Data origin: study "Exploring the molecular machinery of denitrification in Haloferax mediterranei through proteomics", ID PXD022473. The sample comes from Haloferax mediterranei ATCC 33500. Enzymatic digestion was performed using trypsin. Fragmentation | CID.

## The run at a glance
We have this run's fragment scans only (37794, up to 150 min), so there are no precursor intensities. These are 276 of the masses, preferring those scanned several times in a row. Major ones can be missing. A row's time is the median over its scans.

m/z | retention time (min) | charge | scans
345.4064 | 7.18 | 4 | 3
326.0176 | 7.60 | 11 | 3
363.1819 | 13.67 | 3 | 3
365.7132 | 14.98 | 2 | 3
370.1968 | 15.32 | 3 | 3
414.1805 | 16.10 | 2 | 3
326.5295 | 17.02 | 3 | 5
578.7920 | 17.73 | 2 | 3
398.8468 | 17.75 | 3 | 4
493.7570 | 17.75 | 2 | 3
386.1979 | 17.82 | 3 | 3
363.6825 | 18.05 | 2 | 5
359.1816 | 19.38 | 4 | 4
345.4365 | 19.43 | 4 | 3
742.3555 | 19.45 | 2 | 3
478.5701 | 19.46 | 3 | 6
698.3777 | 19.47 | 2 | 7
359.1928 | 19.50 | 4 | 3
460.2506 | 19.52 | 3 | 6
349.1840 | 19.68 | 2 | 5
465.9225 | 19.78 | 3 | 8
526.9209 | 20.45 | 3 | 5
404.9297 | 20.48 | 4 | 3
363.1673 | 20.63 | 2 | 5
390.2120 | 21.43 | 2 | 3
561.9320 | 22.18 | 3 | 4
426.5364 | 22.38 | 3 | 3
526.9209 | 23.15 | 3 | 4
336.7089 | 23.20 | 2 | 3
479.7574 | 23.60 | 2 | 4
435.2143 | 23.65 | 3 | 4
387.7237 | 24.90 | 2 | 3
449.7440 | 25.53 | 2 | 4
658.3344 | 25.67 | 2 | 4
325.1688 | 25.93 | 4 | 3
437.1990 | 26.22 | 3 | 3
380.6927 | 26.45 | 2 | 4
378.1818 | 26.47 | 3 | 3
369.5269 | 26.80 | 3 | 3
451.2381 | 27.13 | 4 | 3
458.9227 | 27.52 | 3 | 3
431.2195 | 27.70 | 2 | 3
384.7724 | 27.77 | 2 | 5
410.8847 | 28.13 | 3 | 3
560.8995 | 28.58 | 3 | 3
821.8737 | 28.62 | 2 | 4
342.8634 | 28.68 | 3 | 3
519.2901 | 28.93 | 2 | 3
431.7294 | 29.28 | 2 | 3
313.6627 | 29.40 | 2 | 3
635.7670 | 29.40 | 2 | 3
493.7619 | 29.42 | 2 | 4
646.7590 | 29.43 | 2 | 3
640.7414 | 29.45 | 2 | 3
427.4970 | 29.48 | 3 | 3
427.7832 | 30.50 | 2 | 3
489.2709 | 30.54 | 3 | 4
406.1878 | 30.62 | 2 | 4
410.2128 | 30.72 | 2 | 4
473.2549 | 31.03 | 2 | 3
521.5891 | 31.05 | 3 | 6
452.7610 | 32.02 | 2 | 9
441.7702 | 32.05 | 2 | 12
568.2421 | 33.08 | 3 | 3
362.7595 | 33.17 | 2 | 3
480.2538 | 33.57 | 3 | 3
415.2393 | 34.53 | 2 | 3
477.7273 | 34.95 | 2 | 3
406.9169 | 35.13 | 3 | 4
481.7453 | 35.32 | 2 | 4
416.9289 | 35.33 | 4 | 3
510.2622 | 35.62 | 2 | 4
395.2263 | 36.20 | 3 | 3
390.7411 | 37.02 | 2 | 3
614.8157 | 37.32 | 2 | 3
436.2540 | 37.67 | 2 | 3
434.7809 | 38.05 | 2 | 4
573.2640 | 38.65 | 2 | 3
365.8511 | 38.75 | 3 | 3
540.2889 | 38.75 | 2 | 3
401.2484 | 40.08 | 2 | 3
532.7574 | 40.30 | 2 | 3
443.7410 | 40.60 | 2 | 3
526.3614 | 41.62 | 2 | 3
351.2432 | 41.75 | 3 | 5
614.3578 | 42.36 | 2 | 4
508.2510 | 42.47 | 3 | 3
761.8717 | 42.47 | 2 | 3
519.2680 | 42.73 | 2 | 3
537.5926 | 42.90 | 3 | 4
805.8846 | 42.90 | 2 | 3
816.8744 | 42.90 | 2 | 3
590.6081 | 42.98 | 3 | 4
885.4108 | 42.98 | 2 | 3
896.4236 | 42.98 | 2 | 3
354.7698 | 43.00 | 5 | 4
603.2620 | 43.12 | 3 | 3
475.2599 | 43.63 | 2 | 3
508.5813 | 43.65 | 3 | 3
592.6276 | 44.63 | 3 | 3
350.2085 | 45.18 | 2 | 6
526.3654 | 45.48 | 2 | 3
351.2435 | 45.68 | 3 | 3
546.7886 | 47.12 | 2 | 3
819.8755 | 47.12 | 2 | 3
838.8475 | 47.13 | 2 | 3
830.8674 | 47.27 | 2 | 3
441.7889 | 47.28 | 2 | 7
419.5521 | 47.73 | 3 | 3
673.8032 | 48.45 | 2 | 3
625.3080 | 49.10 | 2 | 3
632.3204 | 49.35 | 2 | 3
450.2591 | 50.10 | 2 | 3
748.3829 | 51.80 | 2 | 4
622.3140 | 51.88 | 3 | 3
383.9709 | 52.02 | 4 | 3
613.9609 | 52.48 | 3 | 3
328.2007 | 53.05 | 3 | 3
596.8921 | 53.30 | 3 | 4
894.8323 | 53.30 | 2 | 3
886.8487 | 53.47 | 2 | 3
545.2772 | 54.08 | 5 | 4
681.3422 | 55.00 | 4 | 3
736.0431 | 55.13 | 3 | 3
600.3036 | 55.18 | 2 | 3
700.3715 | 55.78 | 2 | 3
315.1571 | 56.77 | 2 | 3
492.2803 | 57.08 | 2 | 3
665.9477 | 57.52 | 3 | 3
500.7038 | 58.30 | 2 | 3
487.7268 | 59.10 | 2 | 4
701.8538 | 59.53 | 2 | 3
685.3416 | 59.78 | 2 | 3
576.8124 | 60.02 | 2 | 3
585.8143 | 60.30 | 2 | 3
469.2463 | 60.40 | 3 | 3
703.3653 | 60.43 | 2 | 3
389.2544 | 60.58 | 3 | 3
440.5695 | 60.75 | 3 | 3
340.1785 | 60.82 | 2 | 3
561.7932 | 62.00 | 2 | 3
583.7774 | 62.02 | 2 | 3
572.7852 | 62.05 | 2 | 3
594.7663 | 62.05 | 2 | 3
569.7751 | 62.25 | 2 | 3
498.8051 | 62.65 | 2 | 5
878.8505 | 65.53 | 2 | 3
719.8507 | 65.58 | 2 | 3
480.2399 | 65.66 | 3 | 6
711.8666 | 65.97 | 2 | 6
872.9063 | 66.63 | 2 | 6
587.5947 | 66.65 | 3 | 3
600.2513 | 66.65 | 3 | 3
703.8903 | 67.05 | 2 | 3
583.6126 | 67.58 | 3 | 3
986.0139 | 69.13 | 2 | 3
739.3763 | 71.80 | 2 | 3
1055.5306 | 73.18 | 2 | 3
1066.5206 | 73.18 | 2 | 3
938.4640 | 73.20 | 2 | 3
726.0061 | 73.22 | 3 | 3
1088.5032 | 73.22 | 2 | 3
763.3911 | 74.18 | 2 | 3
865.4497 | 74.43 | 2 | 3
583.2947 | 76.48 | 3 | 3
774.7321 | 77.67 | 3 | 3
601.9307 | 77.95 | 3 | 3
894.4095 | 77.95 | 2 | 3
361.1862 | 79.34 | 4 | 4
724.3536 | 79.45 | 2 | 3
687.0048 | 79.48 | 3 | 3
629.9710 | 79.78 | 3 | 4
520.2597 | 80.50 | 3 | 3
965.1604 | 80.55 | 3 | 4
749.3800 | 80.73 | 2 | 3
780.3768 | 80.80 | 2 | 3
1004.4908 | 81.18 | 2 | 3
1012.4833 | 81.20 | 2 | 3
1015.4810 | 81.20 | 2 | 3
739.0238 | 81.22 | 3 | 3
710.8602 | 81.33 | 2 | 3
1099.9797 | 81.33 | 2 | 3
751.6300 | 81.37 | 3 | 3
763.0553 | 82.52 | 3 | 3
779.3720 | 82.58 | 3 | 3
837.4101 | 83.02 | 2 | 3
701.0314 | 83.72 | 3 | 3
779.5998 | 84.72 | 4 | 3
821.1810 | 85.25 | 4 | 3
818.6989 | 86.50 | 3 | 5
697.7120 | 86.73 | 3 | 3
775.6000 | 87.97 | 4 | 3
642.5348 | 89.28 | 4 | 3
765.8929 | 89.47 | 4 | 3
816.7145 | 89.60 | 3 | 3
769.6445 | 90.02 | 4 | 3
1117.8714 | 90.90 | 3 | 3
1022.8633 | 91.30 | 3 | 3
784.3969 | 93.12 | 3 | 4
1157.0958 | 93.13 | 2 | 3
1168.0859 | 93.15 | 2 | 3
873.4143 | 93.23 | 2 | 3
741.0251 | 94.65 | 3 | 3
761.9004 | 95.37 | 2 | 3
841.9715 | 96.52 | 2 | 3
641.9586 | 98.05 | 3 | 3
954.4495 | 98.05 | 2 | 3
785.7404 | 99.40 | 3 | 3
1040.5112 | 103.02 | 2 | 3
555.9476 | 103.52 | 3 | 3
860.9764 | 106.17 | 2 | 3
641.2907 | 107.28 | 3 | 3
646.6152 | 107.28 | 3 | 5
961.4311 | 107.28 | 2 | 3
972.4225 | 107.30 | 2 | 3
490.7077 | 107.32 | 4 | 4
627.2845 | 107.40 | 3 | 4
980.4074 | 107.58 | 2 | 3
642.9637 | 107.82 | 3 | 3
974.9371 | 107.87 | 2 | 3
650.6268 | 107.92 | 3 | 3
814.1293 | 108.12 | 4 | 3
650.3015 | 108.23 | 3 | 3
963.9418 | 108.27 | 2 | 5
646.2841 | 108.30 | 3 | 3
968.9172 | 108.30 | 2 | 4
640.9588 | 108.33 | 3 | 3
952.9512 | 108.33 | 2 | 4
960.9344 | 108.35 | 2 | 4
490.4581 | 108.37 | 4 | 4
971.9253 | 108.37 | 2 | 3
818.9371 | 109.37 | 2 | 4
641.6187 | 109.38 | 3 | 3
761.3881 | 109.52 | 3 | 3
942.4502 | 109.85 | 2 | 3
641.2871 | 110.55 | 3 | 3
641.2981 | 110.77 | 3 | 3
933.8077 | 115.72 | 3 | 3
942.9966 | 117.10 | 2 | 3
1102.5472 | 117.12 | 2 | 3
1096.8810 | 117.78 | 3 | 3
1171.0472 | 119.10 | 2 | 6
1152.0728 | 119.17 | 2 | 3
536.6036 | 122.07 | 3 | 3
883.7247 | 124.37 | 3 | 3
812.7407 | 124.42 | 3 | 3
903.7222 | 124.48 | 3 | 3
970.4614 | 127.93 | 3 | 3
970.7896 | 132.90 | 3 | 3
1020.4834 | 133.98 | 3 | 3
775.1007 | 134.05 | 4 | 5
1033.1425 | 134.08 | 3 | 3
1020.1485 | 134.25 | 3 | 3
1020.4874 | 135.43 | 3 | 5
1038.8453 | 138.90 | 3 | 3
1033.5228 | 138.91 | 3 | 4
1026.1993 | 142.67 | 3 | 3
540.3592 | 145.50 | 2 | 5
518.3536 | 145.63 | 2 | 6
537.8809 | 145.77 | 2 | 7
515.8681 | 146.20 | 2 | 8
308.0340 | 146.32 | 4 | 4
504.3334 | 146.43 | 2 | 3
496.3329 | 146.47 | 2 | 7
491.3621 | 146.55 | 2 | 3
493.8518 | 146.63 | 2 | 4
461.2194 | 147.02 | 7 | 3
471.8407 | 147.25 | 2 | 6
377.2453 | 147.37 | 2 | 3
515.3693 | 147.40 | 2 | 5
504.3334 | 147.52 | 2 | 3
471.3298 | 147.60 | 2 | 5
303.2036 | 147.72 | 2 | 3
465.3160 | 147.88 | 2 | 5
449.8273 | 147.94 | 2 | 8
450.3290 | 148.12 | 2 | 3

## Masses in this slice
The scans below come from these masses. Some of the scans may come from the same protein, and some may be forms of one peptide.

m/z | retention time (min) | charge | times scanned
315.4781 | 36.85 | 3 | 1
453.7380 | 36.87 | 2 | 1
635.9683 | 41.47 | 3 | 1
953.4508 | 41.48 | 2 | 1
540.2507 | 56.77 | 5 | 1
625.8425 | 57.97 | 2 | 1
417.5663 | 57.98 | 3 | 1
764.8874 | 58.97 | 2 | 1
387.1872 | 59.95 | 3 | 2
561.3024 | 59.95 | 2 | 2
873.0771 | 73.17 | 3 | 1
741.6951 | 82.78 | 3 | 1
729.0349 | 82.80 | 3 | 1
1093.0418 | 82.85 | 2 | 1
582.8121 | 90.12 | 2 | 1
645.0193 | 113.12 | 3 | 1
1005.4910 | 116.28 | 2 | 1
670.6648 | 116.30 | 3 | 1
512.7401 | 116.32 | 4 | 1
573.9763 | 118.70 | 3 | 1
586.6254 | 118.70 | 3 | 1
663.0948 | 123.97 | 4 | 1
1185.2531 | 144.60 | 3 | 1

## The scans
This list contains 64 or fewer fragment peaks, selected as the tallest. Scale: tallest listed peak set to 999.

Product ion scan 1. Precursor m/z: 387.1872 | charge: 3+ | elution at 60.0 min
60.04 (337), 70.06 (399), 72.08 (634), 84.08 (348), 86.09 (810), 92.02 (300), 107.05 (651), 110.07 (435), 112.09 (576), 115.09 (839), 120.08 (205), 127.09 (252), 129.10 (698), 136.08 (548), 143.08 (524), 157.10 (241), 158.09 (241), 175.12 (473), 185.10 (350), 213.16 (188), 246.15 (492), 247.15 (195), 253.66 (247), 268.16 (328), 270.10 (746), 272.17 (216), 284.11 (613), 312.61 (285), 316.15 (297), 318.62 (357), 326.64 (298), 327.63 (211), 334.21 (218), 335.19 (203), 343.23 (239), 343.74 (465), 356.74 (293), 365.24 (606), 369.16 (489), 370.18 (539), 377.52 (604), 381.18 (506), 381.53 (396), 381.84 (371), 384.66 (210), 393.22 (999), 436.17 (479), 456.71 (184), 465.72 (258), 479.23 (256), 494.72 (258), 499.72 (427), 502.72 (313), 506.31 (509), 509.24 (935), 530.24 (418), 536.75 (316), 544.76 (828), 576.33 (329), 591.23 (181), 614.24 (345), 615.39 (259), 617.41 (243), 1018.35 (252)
Fragment assignments: {"246.15": "y2 +AR", "393.22": "y3 +F", "506.31": "y4 +L", "253.66": "y4^2", "465.72": "y8^2", "509.24": "y9^2 +S", "544.76": "y10^2 +A", "143.08": "b2 +AA", "158.09": "y1-NH3", "456.71": "y8-H2O^2", "115.09": "a2", "381.18": "precursor-H2O^3", "72.08": "imm(V)", "86.09": "imm(L/I)", "112.09": "imm(R-NH3)"}
Possible identities:
1) AASVAESLFAR with a calcium ion in place of two protons (+37.947 Da); the site is not settled | 0.90

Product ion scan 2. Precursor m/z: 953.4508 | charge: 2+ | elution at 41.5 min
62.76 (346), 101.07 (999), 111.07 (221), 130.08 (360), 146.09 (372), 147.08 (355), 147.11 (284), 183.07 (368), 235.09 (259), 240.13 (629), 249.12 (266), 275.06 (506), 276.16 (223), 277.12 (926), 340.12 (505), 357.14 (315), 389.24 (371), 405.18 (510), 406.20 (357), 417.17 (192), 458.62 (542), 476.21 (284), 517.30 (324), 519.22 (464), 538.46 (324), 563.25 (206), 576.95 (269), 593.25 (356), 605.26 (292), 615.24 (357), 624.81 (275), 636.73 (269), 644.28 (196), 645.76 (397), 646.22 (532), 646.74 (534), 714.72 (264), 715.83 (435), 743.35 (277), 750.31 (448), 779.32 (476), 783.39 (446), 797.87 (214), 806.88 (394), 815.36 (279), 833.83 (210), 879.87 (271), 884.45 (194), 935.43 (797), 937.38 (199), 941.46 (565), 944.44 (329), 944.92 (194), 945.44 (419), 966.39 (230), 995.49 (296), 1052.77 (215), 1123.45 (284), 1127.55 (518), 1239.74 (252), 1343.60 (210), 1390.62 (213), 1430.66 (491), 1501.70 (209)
Fragment assignments: {"276.16": "y2 +EK", "389.24": "y3 +L", "517.30": "y4 +Q", "783.39": "y6 +HE", "884.45": "y7 +T", "941.46": "y8 +G", "1127.55": "y9 +W", "1343.60": "y11 +SE", "1430.66": "y12 +S", "715.83": "y12^2", "1501.70": "y13 +A", "815.36": "y14^2 +Q", "277.12": "b2 +FE", "405.18": "b3 +Q", "476.21": "b4 +A", "563.25": "b5 +S", "779.32": "b7 +SE", "1123.45": "b10 +WGT", "750.31": "b13-H2O^2", "249.12": "a2", "944.44": "precursor-H2O^2", "944.92": "precursor-NH3^2", "101.07": "imm(Q)"}
Possible identities:
1) FEQASSEWGTHEQLEK | 0.90

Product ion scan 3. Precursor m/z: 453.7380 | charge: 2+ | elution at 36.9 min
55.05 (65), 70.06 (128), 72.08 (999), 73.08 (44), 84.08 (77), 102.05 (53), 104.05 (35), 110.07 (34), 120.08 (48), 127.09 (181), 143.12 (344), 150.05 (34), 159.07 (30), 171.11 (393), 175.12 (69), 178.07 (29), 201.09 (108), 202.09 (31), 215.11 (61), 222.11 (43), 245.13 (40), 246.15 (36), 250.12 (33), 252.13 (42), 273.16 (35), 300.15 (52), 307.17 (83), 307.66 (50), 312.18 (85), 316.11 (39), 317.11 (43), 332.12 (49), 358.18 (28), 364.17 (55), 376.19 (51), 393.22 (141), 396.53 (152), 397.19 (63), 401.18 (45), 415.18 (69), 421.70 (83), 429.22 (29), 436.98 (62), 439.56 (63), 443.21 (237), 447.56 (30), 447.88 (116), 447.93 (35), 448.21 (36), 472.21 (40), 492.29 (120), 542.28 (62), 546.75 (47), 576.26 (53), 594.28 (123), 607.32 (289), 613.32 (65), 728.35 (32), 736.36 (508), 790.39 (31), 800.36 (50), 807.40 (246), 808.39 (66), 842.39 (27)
Fragment assignments: {"175.12": "y1 +R", "393.22": "y3 +FA", "492.29": "y4 +V", "607.32": "y5 +D", "736.36": "y6 +E", "807.40": "y7 +A", "171.11": "b2 +VA", "300.15": "b3 +E", "415.18": "b4 +D", "790.39": "y7-NH3", "143.12": "a2", "72.08": "imm(V)", "102.05": "imm(E)", "120.08": "imm(F)", "73.08": "imm(V) M+1"}
Possible identities:
1) VAEDVFAR | 0.99

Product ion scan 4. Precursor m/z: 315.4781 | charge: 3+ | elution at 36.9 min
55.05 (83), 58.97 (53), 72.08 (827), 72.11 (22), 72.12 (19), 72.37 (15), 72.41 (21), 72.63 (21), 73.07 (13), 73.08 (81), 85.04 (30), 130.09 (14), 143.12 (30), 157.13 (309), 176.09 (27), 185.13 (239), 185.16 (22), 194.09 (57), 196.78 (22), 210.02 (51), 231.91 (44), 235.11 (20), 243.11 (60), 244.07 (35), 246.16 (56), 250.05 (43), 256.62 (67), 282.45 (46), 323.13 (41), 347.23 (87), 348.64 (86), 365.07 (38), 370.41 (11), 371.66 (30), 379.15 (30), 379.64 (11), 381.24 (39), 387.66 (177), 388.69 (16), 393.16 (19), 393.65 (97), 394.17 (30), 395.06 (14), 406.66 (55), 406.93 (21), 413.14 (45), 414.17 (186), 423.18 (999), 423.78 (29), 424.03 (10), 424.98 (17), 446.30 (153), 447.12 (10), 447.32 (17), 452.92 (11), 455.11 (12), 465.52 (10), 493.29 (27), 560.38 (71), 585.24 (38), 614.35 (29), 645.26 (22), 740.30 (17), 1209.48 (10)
Fragment assignments: {"246.16": "y2 +AR", "645.26": "y5 +D[+37.9469]VF", "323.13": "y5^2", "387.66": "y6^2 +E", "423.18": "y7^2 +A", "379.15": "y6-NH3^2", "414.17": "y7-H2O^2", "143.12": "a2", "72.08": "imm(V)"}
Possible identities:
1) VAEDVFAR with a calcium ion in place of two protons (+37.947 Da) (unlocalised) | 0.65

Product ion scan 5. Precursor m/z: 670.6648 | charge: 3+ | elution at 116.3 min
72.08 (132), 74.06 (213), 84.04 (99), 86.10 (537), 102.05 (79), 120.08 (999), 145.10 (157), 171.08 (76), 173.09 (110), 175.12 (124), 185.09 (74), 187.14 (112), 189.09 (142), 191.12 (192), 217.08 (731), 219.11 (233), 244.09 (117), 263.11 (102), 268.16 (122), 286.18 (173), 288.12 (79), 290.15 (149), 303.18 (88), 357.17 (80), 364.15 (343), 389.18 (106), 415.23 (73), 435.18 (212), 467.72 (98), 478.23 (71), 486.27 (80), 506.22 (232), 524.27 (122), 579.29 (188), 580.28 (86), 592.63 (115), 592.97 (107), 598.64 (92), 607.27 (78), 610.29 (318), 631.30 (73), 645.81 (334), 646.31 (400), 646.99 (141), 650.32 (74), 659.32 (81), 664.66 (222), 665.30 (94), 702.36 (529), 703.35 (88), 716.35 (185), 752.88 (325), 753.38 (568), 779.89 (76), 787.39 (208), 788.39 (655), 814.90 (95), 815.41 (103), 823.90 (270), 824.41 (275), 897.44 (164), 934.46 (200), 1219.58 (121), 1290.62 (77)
Fragment assignments: {"175.12": "y1 +R", "303.18": "y3 +GA", "579.29": "y5 +FE", "290.15": "y5^2", "716.35": "y6 +H", "787.39": "y7 +A", "934.46": "y8 +F", "524.27": "y9^2 +I", "1219.58": "y11 +GD", "610.29": "y11^2", "1290.62": "y12 +A", "645.81": "y12^2", "702.36": "y13^2 +L", "752.88": "y14^2 +T", "788.39": "y15^2 +A", "823.90": "y16^2 +A", "897.44": "y17^2 +F", "598.64": "y17^3", "217.08": "b2 +TD", "364.15": "b3 +F", "435.18": "b4 +A", "506.22": "b5 +A", "607.27": "b6 +T", "779.89": "y15-NH3^2", "814.90": "y16-H2O^2", "815.41": "y16-NH3^2", "189.09": "a2", "478.23": "a5", "664.66": "precursor-H2O^3", "145.10": "internal AT-CO", "173.09": "internal AT", "191.12": "internal FA-CO", "219.11": "internal FA", "244.09": "internal AGD", "86.10": "imm(L/I)", "120.08": "imm(F)", "646.31": "y12^2 M+1", "753.38": "y14^2 M+1"}
Possible identities:
1) TDFAATLAGDIFAHFEGAR | 0.99

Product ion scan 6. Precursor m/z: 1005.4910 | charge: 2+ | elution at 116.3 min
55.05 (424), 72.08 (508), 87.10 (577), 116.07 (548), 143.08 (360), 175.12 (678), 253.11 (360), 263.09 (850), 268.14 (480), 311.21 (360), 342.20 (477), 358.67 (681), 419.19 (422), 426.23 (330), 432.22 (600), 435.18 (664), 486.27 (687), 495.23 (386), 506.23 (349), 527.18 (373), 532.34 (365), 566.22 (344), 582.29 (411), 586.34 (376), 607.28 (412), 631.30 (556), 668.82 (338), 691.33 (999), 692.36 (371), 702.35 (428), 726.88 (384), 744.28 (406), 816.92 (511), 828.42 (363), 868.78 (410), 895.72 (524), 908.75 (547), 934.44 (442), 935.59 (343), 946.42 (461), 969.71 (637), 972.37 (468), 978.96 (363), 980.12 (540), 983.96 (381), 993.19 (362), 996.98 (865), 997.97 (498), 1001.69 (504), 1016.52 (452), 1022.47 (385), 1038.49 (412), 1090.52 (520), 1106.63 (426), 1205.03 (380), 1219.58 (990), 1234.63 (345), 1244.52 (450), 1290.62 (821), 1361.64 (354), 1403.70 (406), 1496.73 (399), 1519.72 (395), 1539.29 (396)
Same neutral mass as scan 5, in a different charge state and at about the same time. Shared peaks include scan 5's b4, b5, b6, y1, y8, y11, y12 and y13^2.
Fragment assignments: {"175.12": "y1 +R", "432.22": "y4 +EGA", "934.44": "y8", "1219.58": "y11 +GDI", "1290.62": "y12 +A", "1403.70": "y13 +L", "702.35": "y13^2", "435.18": "b4", "506.23": "b5 +A", "607.28": "b6 +T", "996.98": "precursor-NH3^2"}
Possible identities:
1) TDFAATLAGDIFAHFEGAR | 0.90

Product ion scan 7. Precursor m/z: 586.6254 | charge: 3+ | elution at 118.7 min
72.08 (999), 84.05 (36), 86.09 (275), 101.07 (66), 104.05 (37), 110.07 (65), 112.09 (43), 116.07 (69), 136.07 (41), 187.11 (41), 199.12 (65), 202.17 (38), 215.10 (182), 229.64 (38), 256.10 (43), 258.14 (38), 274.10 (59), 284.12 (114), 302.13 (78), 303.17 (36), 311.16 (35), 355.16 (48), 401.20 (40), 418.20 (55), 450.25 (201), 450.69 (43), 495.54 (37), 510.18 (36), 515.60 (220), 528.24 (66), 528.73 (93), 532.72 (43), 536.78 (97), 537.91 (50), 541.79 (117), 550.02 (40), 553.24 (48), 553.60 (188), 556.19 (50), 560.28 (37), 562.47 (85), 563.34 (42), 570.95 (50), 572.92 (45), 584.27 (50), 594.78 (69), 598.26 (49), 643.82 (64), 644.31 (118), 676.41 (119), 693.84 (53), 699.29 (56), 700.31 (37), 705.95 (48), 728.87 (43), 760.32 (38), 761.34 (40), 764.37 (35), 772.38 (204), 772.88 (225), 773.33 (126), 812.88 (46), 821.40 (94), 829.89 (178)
Fragment assignments: {"450.25": "y4", "676.41": "y6 +LL", "643.82": "y12^2", "728.87": "y14^2 +AV", "772.38": "y15^2 +S", "829.89": "y16^2 +D", "553.60": "y16^3", "215.10": "b2 +VD", "284.12": "b3-H2O", "355.16": "b4-H2O", "187.11": "a2", "274.10": "internal DSA", "72.08": "imm(V)", "86.09": "imm(L/I)", "112.09": "imm(R-NH3)", "772.88": "y15^2 M+1"}
Possible identities:
1) VDSAVVDAMGVLLFGAR with a calcium ion in place of two protons (+37.947 Da); the site is not settled | 0.40

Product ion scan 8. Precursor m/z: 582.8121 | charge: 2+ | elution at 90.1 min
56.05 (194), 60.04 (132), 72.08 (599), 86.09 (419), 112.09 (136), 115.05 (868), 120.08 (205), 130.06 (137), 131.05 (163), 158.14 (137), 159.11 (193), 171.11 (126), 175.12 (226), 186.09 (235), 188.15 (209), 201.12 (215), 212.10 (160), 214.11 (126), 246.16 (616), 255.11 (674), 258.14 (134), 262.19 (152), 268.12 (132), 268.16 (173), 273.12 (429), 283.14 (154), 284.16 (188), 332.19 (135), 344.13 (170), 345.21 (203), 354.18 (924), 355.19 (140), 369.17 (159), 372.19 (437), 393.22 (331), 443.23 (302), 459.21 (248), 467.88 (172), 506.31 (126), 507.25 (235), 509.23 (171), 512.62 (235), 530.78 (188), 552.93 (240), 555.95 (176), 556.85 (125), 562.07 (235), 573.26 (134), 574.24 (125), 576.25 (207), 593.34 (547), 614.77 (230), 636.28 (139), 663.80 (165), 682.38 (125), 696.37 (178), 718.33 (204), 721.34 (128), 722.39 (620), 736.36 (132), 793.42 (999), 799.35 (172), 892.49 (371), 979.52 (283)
Relative to scan 1, this peptide measures about 5.07 Da heavier. The peaks in common include scan 1's y2, y3 and y4.
Fragment assignments: {"175.12": "y1 +R", "246.16": "y2 +A", "393.22": "y3 +F", "506.31": "y4 +L", "593.34": "y5 +S", "722.39": "y6 +E", "793.42": "y7 +A", "892.49": "y8 +V", "979.52": "y9 +S", "115.05": "b1 +[+43.0058]-A", "186.09": "b2 +A", "273.12": "b3 +S", "372.19": "b4 +V", "443.23": "b5 +A", "255.11": "b3-H2O", "354.18": "b4-H2O", "201.12": "internal SL", "258.14": "internal ASV", "60.04": "imm(S)", "72.08": "imm(V)", "86.09": "imm(L/I)", "112.09": "imm(R-NH3)", "120.08": "imm(F)"}
Possible identities:
1) [+43.0058]-AASVAESLFAR | 0.90

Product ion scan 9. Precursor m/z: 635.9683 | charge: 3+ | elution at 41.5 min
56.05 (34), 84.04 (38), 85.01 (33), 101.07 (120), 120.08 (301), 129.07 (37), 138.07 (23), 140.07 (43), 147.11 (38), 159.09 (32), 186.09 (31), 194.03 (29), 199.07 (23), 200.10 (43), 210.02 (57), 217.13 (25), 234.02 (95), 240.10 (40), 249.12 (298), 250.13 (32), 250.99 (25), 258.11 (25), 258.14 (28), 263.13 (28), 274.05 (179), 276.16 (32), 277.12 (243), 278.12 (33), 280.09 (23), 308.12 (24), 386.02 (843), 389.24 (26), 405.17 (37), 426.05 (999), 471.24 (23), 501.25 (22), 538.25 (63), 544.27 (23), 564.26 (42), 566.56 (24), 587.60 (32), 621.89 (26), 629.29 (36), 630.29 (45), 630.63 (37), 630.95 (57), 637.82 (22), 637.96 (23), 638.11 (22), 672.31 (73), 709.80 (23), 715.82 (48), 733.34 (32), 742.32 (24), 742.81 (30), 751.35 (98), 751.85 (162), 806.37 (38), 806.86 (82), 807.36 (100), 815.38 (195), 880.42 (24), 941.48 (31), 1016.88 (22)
The same neutral mass as scan 2, at another charge and at about the same time. The peaks in common include that scan's b2, b3, y2, y3, y8, y12^2 and y14^2.
Fragment assignments: {"147.11": "y1 +K", "276.16": "y2 +E", "389.24": "y3 +L", "941.48": "y8", "471.24": "y8^2", "672.31": "y11^2 +SEW", "715.82": "y12^2 +S", "751.35": "y13^2 +A", "815.38": "y14^2 +Q", "277.12": "b2 +FE", "405.17": "b3 +Q", "258.14": "y2-H2O", "806.37": "y14-H2O^2", "249.12": "a2", "630.29": "precursor-NH3^3", "101.07": "imm(Q)", "120.08": "imm(F)", "159.09": "imm(W)", "751.85": "y13^2 M+1"}
Possible identities:
1) FEQASSEWGTHEQLEK | 0.90

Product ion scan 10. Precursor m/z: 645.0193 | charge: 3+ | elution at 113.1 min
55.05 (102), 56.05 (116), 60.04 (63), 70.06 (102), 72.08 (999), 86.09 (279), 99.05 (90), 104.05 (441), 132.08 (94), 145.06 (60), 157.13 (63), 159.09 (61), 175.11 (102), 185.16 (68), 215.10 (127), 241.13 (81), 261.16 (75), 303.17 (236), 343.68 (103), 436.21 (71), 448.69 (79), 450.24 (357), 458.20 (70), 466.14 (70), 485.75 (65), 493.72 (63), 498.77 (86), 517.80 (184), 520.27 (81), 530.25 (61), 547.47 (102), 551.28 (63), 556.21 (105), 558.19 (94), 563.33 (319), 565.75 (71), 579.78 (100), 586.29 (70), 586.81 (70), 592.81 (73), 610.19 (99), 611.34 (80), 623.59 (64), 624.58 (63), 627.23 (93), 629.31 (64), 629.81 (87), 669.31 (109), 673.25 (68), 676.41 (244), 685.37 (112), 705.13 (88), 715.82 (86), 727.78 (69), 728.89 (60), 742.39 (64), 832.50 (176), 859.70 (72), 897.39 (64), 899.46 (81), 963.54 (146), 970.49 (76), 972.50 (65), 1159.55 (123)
Fragment assignments: {"303.17": "y3 +GAR", "450.24": "y4 +F", "563.33": "y5 +L", "676.41": "y6 +L", "832.50": "y8 +GV", "963.54": "y9 +M", "517.80": "y10^2 +A", "586.29": "b6", "685.37": "b7 +V", "899.46": "b9 +VD", "970.49": "b10 +A", "485.75": "b10^2", "551.28": "b11^2 +M", "579.78": "b12^2 +G", "629.31": "b13^2 +V", "742.39": "b15^2 +LL", "99.05": "b2-NH3^2", "215.10": "internal VD", "60.04": "imm(S)", "72.08": "imm(V)", "86.09": "imm(L/I)", "104.05": "imm(M)", "629.81": "b13^2 M+1"}
Possible identities:
1) GRVDSAVVDAMGVLLFGAR | 0.99

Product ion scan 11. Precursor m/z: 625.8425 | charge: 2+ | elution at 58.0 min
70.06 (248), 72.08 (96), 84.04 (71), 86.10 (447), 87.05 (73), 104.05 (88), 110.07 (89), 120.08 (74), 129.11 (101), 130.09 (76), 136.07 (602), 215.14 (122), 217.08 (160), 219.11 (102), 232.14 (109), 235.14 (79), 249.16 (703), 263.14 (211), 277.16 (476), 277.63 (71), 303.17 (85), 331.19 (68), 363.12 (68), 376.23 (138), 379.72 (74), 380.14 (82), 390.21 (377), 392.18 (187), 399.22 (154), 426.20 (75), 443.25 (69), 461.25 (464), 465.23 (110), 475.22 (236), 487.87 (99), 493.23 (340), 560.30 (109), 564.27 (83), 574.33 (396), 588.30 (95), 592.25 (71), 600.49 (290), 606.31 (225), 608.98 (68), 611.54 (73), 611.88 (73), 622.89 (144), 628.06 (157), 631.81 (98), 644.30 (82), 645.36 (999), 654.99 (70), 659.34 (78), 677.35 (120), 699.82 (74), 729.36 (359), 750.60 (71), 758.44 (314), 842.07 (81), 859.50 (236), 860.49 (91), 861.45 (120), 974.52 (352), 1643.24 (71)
Fragment assignments: {"232.14": "y2 +GR", "303.17": "y3 +A", "390.21": "y4 +S", "461.25": "y5 +A", "574.33": "y6 +L", "645.36": "y7 +A", "758.44": "y8 +I", "379.72": "y8^2", "859.50": "y9 +T", "974.52": "y10 +D", "277.16": "b2 +LY", "392.18": "b3 +D", "493.23": "b4 +T", "606.31": "b5 +I", "677.35": "b6 +A", "560.30": "y11-H2O^2", "475.22": "b4-H2O", "588.30": "b5-H2O", "659.34": "b6-H2O", "249.16": "a2", "465.23": "a4", "215.14": "internal TI", "217.08": "internal DT", "380.14": "internal YDT", "86.10": "imm(L/I)", "136.07": "imm(Y)"}
Possible identities:
1) LYDTIALASAGR | 0.99

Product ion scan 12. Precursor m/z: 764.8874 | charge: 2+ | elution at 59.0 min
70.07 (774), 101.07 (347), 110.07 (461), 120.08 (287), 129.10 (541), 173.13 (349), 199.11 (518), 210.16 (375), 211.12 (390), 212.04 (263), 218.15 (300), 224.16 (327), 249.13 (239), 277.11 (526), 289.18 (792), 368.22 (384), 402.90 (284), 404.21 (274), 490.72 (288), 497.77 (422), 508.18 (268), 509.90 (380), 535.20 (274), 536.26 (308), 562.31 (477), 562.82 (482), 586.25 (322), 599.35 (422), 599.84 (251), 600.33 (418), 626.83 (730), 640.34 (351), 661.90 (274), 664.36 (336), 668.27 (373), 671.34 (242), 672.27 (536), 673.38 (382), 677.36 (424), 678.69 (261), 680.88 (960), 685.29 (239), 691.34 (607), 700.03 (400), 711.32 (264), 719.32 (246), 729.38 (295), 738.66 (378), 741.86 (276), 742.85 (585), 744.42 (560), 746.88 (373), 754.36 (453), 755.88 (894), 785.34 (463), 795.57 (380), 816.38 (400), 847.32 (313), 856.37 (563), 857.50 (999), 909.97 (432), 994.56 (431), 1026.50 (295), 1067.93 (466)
Fragment assignments: {"218.15": "y2 +AK", "289.18": "y3 +A", "404.21": "y4 +D", "673.38": "y7 +GLV", "744.42": "y8 +A", "857.50": "y9 +L", "994.56": "y10 +H", "562.31": "y11^2 +E", "626.83": "y12^2 +E", "691.34": "y13^2 +E", "277.11": "b2 +FE", "535.20": "b4 +EE", "672.27": "b5 +H", "785.34": "b6 +L", "856.37": "b7 +A", "1026.50": "b9 +GL", "599.35": "y6-NH3", "249.13": "a2", "755.88": "precursor-H2O^2", "110.07": "imm(H)", "120.08": "imm(F)"}
Possible identities:
1) FEEEHLAGLVDAAK | 0.99

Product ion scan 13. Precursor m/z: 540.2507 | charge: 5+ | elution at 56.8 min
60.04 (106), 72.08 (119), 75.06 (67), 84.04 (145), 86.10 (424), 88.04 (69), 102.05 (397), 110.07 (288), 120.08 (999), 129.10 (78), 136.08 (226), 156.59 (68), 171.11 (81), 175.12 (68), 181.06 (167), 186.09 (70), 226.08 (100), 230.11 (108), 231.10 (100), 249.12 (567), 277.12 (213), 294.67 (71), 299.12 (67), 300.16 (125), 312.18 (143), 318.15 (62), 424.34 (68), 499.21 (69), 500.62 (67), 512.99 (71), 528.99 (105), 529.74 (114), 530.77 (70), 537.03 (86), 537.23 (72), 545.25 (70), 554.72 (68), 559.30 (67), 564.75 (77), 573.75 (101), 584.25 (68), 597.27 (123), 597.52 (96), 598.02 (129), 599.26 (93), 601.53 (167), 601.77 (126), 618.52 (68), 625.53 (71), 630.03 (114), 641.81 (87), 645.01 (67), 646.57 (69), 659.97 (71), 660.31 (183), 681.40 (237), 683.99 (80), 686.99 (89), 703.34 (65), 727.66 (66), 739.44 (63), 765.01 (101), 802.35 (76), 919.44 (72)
Fragment assignments: {"175.12": "y1 +R", "312.18": "y2 +H", "156.59": "y2^2", "294.67": "y4^2 +LY", "703.34": "y5 +D", "919.44": "y7 +SE", "659.97": "y16^3", "277.12": "b2 +FE", "584.25": "y9-H2O^2", "249.12": "a2", "171.11": "internal AV", "186.09": "internal AN", "300.16": "internal EAV", "60.04": "imm(S)", "72.08": "imm(V)", "84.04": "imm(E-H2O)", "86.10": "imm(L/I)", "88.04": "imm(D)", "102.05": "imm(E)", "110.07": "imm(H)", "120.08": "imm(F)", "136.08": "imm(Y)"}
Possible identities:
1) FEENEANLHEAVEHESEDLYHR | 0.90

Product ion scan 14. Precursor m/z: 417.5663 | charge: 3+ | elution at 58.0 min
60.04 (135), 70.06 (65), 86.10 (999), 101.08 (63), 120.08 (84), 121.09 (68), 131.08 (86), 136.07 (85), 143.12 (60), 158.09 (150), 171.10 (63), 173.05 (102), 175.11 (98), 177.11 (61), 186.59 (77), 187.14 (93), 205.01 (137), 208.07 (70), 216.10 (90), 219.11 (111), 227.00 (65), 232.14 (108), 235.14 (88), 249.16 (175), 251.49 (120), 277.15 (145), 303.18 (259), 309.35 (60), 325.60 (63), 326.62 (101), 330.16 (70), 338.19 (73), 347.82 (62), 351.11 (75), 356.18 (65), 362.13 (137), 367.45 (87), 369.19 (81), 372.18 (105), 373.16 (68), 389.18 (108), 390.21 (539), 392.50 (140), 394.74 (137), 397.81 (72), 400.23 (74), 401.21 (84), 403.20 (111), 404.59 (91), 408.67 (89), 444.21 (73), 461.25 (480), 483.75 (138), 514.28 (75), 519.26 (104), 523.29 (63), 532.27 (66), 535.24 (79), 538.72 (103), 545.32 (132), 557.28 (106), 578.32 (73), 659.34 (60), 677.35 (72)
The same neutral mass as scan 11, at another charge and at about the same time. Shared peaks include scan 11's b2, b6, y2, y3, y4 and y5.
Fragment assignments: {"232.14": "y2 +GR", "303.18": "y3 +A", "390.21": "y4 +S", "461.25": "y5 +A", "277.15": "b2 +LY", "677.35": "b6", "158.09": "y1-NH3", "444.21": "y5-NH3", "659.34": "b6-H2O", "249.16": "a2", "216.10": "internal SAG", "60.04": "imm(S)", "86.10": "imm(L/I)", "136.07": "imm(Y)"}
Possible identities:
1) LYDTIALASAGR | 0.99

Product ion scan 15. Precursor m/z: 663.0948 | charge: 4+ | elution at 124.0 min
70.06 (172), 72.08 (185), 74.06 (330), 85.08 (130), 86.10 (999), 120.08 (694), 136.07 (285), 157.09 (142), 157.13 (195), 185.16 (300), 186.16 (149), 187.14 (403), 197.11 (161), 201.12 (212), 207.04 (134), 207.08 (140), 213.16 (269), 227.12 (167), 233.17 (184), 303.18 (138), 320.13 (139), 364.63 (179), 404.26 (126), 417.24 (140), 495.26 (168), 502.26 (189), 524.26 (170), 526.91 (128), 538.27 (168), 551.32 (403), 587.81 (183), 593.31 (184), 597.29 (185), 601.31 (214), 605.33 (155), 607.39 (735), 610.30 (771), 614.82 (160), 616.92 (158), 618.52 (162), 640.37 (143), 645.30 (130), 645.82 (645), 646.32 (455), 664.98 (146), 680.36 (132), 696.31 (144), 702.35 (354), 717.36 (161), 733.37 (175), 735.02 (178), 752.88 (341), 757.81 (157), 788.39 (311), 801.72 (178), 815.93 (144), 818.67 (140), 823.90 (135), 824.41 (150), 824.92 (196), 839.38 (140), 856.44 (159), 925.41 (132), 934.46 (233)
Relative to scan 5, this peptide measures about 639.38 Da heavier. Shared peaks include scan 5's y8, y9^2, y11^2, y12^2, y13^2, y14^2, y15^2 and y16^2. Moved by the same mass: scan 5's b2 to 856.44 (b8 here).
Fragment assignments: {"303.18": "y3 +GAR", "934.46": "y8", "524.26": "y9^2 +I", "610.30": "y11^2 +GD", "645.82": "y12^2 +A", "702.35": "y13^2 +L", "752.88": "y14^2 +T", "788.39": "y15^2 +A", "823.90": "y16^2 +A", "213.16": "b2 +LV", "640.37": "b6", "856.44": "b8 +TD", "502.26": "b9^2 +F", "680.36": "b13^2", "614.82": "b12-H2O^2", "185.16": "a2", "72.08": "imm(V)", "74.06": "imm(T)", "86.10": "imm(L/I)", "120.08": "imm(F)"}
Possible identities:
1) LVAQGK[+43.0058]TDFAATLAGDIFAHFEGAR | 0.80

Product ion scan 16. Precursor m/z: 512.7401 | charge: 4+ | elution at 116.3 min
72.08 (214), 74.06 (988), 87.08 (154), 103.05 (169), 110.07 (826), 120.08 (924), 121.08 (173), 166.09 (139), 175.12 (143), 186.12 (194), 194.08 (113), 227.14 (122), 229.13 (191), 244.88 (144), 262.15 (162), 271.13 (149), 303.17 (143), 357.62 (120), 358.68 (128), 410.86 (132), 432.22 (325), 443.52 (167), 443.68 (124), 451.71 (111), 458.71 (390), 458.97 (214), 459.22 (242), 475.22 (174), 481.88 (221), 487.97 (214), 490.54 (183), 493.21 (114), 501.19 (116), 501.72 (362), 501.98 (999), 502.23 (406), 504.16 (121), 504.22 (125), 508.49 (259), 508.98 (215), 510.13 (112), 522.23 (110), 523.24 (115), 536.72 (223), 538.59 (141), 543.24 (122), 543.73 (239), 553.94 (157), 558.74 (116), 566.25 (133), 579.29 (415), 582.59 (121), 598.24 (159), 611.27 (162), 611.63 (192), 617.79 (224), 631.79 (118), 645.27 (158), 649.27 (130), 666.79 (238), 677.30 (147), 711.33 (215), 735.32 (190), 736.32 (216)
Fragment assignments: nothing assigned
Possible identities: none found

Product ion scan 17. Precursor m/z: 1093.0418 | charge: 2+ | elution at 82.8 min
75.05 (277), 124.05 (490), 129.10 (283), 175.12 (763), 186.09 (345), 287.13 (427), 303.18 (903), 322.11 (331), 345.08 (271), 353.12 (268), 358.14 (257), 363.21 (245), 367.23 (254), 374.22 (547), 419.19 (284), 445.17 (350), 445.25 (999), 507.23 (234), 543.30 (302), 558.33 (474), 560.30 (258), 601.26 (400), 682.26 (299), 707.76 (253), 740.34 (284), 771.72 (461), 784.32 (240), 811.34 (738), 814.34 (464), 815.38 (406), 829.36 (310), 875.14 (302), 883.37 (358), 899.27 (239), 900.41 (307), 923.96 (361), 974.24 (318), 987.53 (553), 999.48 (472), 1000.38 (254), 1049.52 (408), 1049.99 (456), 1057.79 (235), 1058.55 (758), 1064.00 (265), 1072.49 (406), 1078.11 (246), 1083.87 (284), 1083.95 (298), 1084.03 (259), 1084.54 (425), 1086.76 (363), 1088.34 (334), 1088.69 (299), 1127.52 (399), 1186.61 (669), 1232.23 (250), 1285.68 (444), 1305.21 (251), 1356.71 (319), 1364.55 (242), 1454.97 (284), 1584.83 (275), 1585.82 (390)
Fragment assignments: {"175.12": "y1 +R", "303.18": "y2 +Q", "374.22": "y3 +A", "445.25": "y4 +A", "558.33": "y5 +L", "987.53": "y9", "1058.55": "y10 +A", "1186.61": "y11 +Q", "1285.68": "y12 +V", "1356.71": "y13 +A", "1584.83": "y15 +DL", "358.14": "b4", "445.17": "b5 +S", "601.26": "b7 +GV", "829.36": "b9 +DL", "900.41": "b10 +A", "999.48": "b11 +V", "1127.52": "b12 +Q", "883.37": "b10-NH3", "1084.03": "precursor-H2O^2", "1084.54": "precursor-NH3^2", "186.09": "internal NA", "287.13": "internal QAS"}
Possible identities:
1) GNADSGVDLAVQASDNLLAAQR | 0.99

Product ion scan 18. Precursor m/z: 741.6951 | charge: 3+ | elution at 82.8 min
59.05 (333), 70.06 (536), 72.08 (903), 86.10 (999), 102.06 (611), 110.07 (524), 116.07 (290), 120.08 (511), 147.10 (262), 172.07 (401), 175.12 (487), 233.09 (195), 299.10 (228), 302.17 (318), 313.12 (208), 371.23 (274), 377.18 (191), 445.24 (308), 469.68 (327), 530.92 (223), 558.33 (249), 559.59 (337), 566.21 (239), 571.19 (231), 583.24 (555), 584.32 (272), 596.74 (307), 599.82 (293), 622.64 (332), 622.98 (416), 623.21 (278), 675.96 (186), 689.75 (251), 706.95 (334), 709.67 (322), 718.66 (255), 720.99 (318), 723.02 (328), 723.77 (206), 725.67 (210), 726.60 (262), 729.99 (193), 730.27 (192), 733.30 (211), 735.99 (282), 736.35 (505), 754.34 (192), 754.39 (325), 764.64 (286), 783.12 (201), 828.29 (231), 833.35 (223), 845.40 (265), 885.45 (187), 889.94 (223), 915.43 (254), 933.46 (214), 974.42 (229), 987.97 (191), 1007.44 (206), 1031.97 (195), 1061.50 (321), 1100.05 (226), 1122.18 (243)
Fragment assignments: nothing assigned
Possible identities: unidentified

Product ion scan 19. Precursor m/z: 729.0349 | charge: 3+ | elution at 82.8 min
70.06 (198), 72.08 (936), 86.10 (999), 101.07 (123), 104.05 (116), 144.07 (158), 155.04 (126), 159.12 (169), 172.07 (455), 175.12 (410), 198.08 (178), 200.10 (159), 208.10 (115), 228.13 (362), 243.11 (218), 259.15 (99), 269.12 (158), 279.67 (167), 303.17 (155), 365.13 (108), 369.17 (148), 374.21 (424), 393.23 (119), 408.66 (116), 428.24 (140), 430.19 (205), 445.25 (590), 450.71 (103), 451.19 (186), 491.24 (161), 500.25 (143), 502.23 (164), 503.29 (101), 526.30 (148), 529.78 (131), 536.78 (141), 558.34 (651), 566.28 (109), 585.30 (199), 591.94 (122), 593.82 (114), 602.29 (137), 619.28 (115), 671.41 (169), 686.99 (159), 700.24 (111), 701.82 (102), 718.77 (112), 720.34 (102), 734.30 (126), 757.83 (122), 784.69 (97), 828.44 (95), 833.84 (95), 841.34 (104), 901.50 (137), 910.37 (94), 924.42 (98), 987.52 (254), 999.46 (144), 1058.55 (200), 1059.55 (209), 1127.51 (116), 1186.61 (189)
The same neutral mass as scan 17, in a different charge state and at about the same time. The peaks in common include that scan's y1, y2, y3, y4, y5, y9, y10 and y11.
Fragment assignments: {"175.12": "y1 +R", "303.17": "y2 +Q", "374.21": "y3 +A", "445.25": "y4 +A", "558.34": "y5 +L", "279.67": "y5^2", "671.41": "y6 +L", "393.23": "y7^2 +N", "987.52": "y9 +SD", "1058.55": "y10 +A", "529.78": "y10^2", "1186.61": "y11 +Q", "593.82": "y11^2", "172.07": "b2 +GN", "243.11": "b3 +A", "999.46": "b11", "1127.51": "b12 +Q", "585.30": "y11-NH3^2", "155.04": "b2-NH3", "200.10": "internal QA", "228.13": "internal VQ", "430.19": "internal SDNL", "72.08": "imm(V)", "86.10": "imm(L/I)", "101.07": "imm(Q)", "1059.55": "y10 M+1"}
Possible identities:
1) GNADSGVDLAVQASDNLLAAQR | 0.99

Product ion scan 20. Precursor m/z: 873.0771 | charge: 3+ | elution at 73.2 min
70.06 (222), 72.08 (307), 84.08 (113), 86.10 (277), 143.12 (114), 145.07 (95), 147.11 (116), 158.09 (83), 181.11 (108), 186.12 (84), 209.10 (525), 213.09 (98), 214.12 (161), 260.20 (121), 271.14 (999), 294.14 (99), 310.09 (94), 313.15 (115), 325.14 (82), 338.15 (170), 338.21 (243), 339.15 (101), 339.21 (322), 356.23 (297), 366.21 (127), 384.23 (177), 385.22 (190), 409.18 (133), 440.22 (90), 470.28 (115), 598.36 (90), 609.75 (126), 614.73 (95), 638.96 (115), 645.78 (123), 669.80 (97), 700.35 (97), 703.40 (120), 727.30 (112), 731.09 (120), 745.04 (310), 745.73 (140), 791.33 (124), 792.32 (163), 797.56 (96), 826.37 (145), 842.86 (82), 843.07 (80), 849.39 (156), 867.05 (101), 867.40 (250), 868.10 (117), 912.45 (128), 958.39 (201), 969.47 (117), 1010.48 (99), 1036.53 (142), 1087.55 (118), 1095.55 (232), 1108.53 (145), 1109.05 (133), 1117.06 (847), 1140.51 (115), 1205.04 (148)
Fragment assignments: {"147.11": "y1 +K", "260.20": "y2 +L", "703.40": "y7", "1036.53": "y10 +GFE", "700.35": "y13^2 +AYE", "826.37": "y15^2 +HD", "1140.51": "y21^2", "1205.04": "y22^2 +E", "849.39": "y23^3 +H", "209.10": "b2 +AH", "409.18": "b4 +EA", "609.75": "b11^2", "791.33": "b14^2 +AYE", "181.11": "a2", "867.05": "precursor-H2O^3", "867.40": "precursor-NH3^3", "84.08": "imm(K-NH3)", "86.10": "imm(L/I)"}
Possible identities:
1) AHEALEEADHDAYEGFEGGLESLK | 0.90

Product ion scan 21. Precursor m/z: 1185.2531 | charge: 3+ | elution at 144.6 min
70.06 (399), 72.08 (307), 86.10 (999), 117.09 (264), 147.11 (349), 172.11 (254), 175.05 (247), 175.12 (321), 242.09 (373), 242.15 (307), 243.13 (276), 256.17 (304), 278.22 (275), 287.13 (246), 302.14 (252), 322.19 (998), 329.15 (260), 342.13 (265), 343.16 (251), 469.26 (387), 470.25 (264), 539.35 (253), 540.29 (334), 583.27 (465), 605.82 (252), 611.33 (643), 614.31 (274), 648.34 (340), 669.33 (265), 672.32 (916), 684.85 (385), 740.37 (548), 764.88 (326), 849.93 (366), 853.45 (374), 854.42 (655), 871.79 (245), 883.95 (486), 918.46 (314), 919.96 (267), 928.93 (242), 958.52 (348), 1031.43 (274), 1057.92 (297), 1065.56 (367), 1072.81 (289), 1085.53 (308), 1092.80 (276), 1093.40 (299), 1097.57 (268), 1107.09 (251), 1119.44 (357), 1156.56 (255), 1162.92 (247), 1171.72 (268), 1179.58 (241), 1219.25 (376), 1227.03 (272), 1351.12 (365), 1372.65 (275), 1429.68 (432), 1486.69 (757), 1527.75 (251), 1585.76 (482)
Fragment assignments: {"175.12": "y1 +R", "322.19": "y2 +F", "469.26": "y3 +F", "540.29": "y4 +A", "611.33": "y5 +A", "740.37": "y6 +E", "853.45": "y7 +L", "1085.53": "y9 +TM", "1156.56": "y10 +A", "1372.65": "y12 +ES", "1429.68": "y13 +G", "1486.69": "y14 +G", "1585.76": "y15 +V", "849.93": "y16^2 +L", "302.14": "b3 +ATE", "672.32": "b7", "1527.75": "b15", "919.96": "y18-H2O^2", "1097.57": "y22-NH3^2", "583.27": "b6-H2O", "854.42": "b9-H2O", "1179.58": "precursor-NH3^3", "242.15": "internal LAG", "243.13": "internal LE", "343.16": "internal VGGE", "72.08": "imm(V)", "86.10": "imm(L/I)"}
Possible identities:
1) ATEDALATVDENLLAGISALVGGESATMLEAAFFR | 0.90

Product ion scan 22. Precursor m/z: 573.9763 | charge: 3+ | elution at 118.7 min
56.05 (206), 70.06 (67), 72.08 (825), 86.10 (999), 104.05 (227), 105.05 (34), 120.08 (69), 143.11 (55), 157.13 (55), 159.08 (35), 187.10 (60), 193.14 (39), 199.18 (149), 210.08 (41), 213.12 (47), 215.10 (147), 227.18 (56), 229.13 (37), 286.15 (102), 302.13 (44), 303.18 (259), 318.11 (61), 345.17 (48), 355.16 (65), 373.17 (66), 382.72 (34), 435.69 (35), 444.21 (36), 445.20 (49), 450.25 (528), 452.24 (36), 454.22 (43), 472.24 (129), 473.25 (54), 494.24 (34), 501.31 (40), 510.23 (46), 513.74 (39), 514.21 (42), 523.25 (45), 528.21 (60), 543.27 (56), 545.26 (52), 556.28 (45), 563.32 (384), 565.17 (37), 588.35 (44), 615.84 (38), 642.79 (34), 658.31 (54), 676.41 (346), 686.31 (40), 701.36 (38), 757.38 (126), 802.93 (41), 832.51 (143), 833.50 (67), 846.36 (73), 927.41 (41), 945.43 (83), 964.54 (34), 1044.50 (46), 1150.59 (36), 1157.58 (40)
Against scan 10, the neutral mass is about 213.13 Da lighter. Shared peaks include scan 10's y3, y4, y5, y6 and y8. Moved by the same mass: scan 10's b6 to 373.17 (b4 here), b7 to 472.24 (b5 here).
Fragment assignments: {"303.18": "y3 +GAR", "450.25": "y4 +F", "563.32": "y5 +L", "676.41": "y6 +L", "832.51": "y8 +GV", "215.10": "b2 +VD", "302.13": "b3 +S", "373.17": "b4 +A", "472.24": "b5 +V", "757.38": "b8 +VDA", "945.43": "b10 +MG", "1044.50": "b11 +V", "1157.58": "b12 +L", "229.13": "y2-NH3", "286.15": "y3-NH3", "615.84": "y12-H2O^2", "355.16": "b4-H2O", "454.22": "b5-H2O", "927.41": "b10-H2O", "187.10": "a2", "345.17": "a4", "159.08": "internal SA", "318.11": "internal DAM", "72.08": "imm(V)", "86.10": "imm(L/I)", "104.05": "imm(M)", "120.08": "imm(F)", "105.05": "imm(M) M+1"}
Possible identities:
1) VDSAVVDAMGVLLFGAR | 0.99

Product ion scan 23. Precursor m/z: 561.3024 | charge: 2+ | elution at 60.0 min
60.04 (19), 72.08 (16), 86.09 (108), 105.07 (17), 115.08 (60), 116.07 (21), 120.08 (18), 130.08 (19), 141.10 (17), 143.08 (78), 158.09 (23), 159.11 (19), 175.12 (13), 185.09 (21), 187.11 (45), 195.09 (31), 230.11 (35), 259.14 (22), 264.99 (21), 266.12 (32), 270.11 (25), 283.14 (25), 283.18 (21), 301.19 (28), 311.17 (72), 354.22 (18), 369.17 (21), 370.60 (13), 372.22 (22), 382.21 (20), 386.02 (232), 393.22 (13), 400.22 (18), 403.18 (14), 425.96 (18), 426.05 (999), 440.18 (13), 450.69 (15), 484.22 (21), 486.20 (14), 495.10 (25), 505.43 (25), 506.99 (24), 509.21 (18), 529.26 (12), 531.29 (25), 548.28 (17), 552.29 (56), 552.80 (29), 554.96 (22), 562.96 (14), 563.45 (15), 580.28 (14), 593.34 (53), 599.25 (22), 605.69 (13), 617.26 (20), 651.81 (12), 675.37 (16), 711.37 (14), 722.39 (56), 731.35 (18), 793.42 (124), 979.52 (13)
Relative to scan 8, the neutral mass is about 43.02 Da lighter. The peaks in common include that scan's y1, y3, y5, y6, y7 and y9.
Fragment assignments: {"175.12": "y1 +R", "393.22": "y3 +FA", "593.34": "y5 +SL", "722.39": "y6 +E", "793.42": "y7 +A", "979.52": "y9 +SV", "143.08": "b2 +AA", "230.11": "b3 +S", "400.22": "b5 +VA", "529.26": "b6 +E", "158.09": "y1-NH3", "311.17": "b4-H2O", "382.21": "b5-H2O", "711.37": "b8-H2O", "372.22": "a5", "552.29": "precursor-H2O^2", "60.04": "imm(S)", "72.08": "imm(V)", "86.09": "imm(L/I)", "120.08": "imm(F)"}
Possible identities:
1) AASVAESLFAR | 0.99

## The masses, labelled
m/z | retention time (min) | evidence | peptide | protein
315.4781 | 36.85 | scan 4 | VAEDVFAR plus a calcium ion in place of two protons (+37.947 Da), site not determined (uncertain) | hcpG, if the peptide is right
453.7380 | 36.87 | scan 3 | VAEDVFAR | hcpG
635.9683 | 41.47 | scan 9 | FEQASSEWGTHEQLEK | hcpG
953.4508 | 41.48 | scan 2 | FEQASSEWGTHEQLEK | hcpG
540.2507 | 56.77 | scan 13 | FEENEANLHEAVEHESEDLYHR | hcpG
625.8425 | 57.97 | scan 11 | LYDTIALASAGR | hcpG
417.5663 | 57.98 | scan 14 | LYDTIALASAGR | hcpG
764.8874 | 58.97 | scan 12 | FEEEHLAGLVDAAK | hcpG
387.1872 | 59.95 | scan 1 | AASVAESLFAR plus a calcium ion in place of two protons (+37.947 Da), site not determined | hcpG
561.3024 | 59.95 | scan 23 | AASVAESLFAR | hcpG
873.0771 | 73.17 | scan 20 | AHEALEEADHDAYEGFEGGLESLK | hcpG
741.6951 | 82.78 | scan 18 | unassigned | -
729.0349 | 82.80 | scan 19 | GNADSGVDLAVQASDNLLAAQR | hcpG
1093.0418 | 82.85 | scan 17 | GNADSGVDLAVQASDNLLAAQR | hcpG
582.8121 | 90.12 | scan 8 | [+43.0058]-AASVAESLFAR | hcpG
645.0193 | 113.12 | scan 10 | GRVDSAVVDAMGVLLFGAR | hcpG
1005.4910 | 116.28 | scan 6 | TDFAATLAGDIFAHFEGAR | hcpG
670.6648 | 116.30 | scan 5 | TDFAATLAGDIFAHFEGAR | hcpG
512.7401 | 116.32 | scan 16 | unassigned | -
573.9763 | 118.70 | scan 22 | VDSAVVDAMGVLLFGAR | hcpG
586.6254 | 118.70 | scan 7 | VDSAVVDAMGVLLFGAR with a calcium ion in place of two protons (+37.947 Da) (unlocalised) (only a guess) | hcpG, if the peptide is right
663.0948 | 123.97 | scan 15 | LVAQGK[+43.0058]TDFAATLAGDIFAHFEGAR (uncertain) | hcpG, if the peptide is right
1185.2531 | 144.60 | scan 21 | ATEDALATVDENLLAGISALVGGESATMLEAAFFR | hcpG

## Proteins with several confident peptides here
- Scans 1, 2, 3, 5, 6, 8, 9, 10, 11, 12, 13, 14, 17, 19, 20, 21, 22 and 23: 12 peptides of Cytochrome Fbr (hcpG, I3R3Y9). These scans cover residues 71-82, 89-112, 135-175, 315-357, 367-401 and 419-465 of its 818 residues. Scans 4, 7 and 15 may belong here too.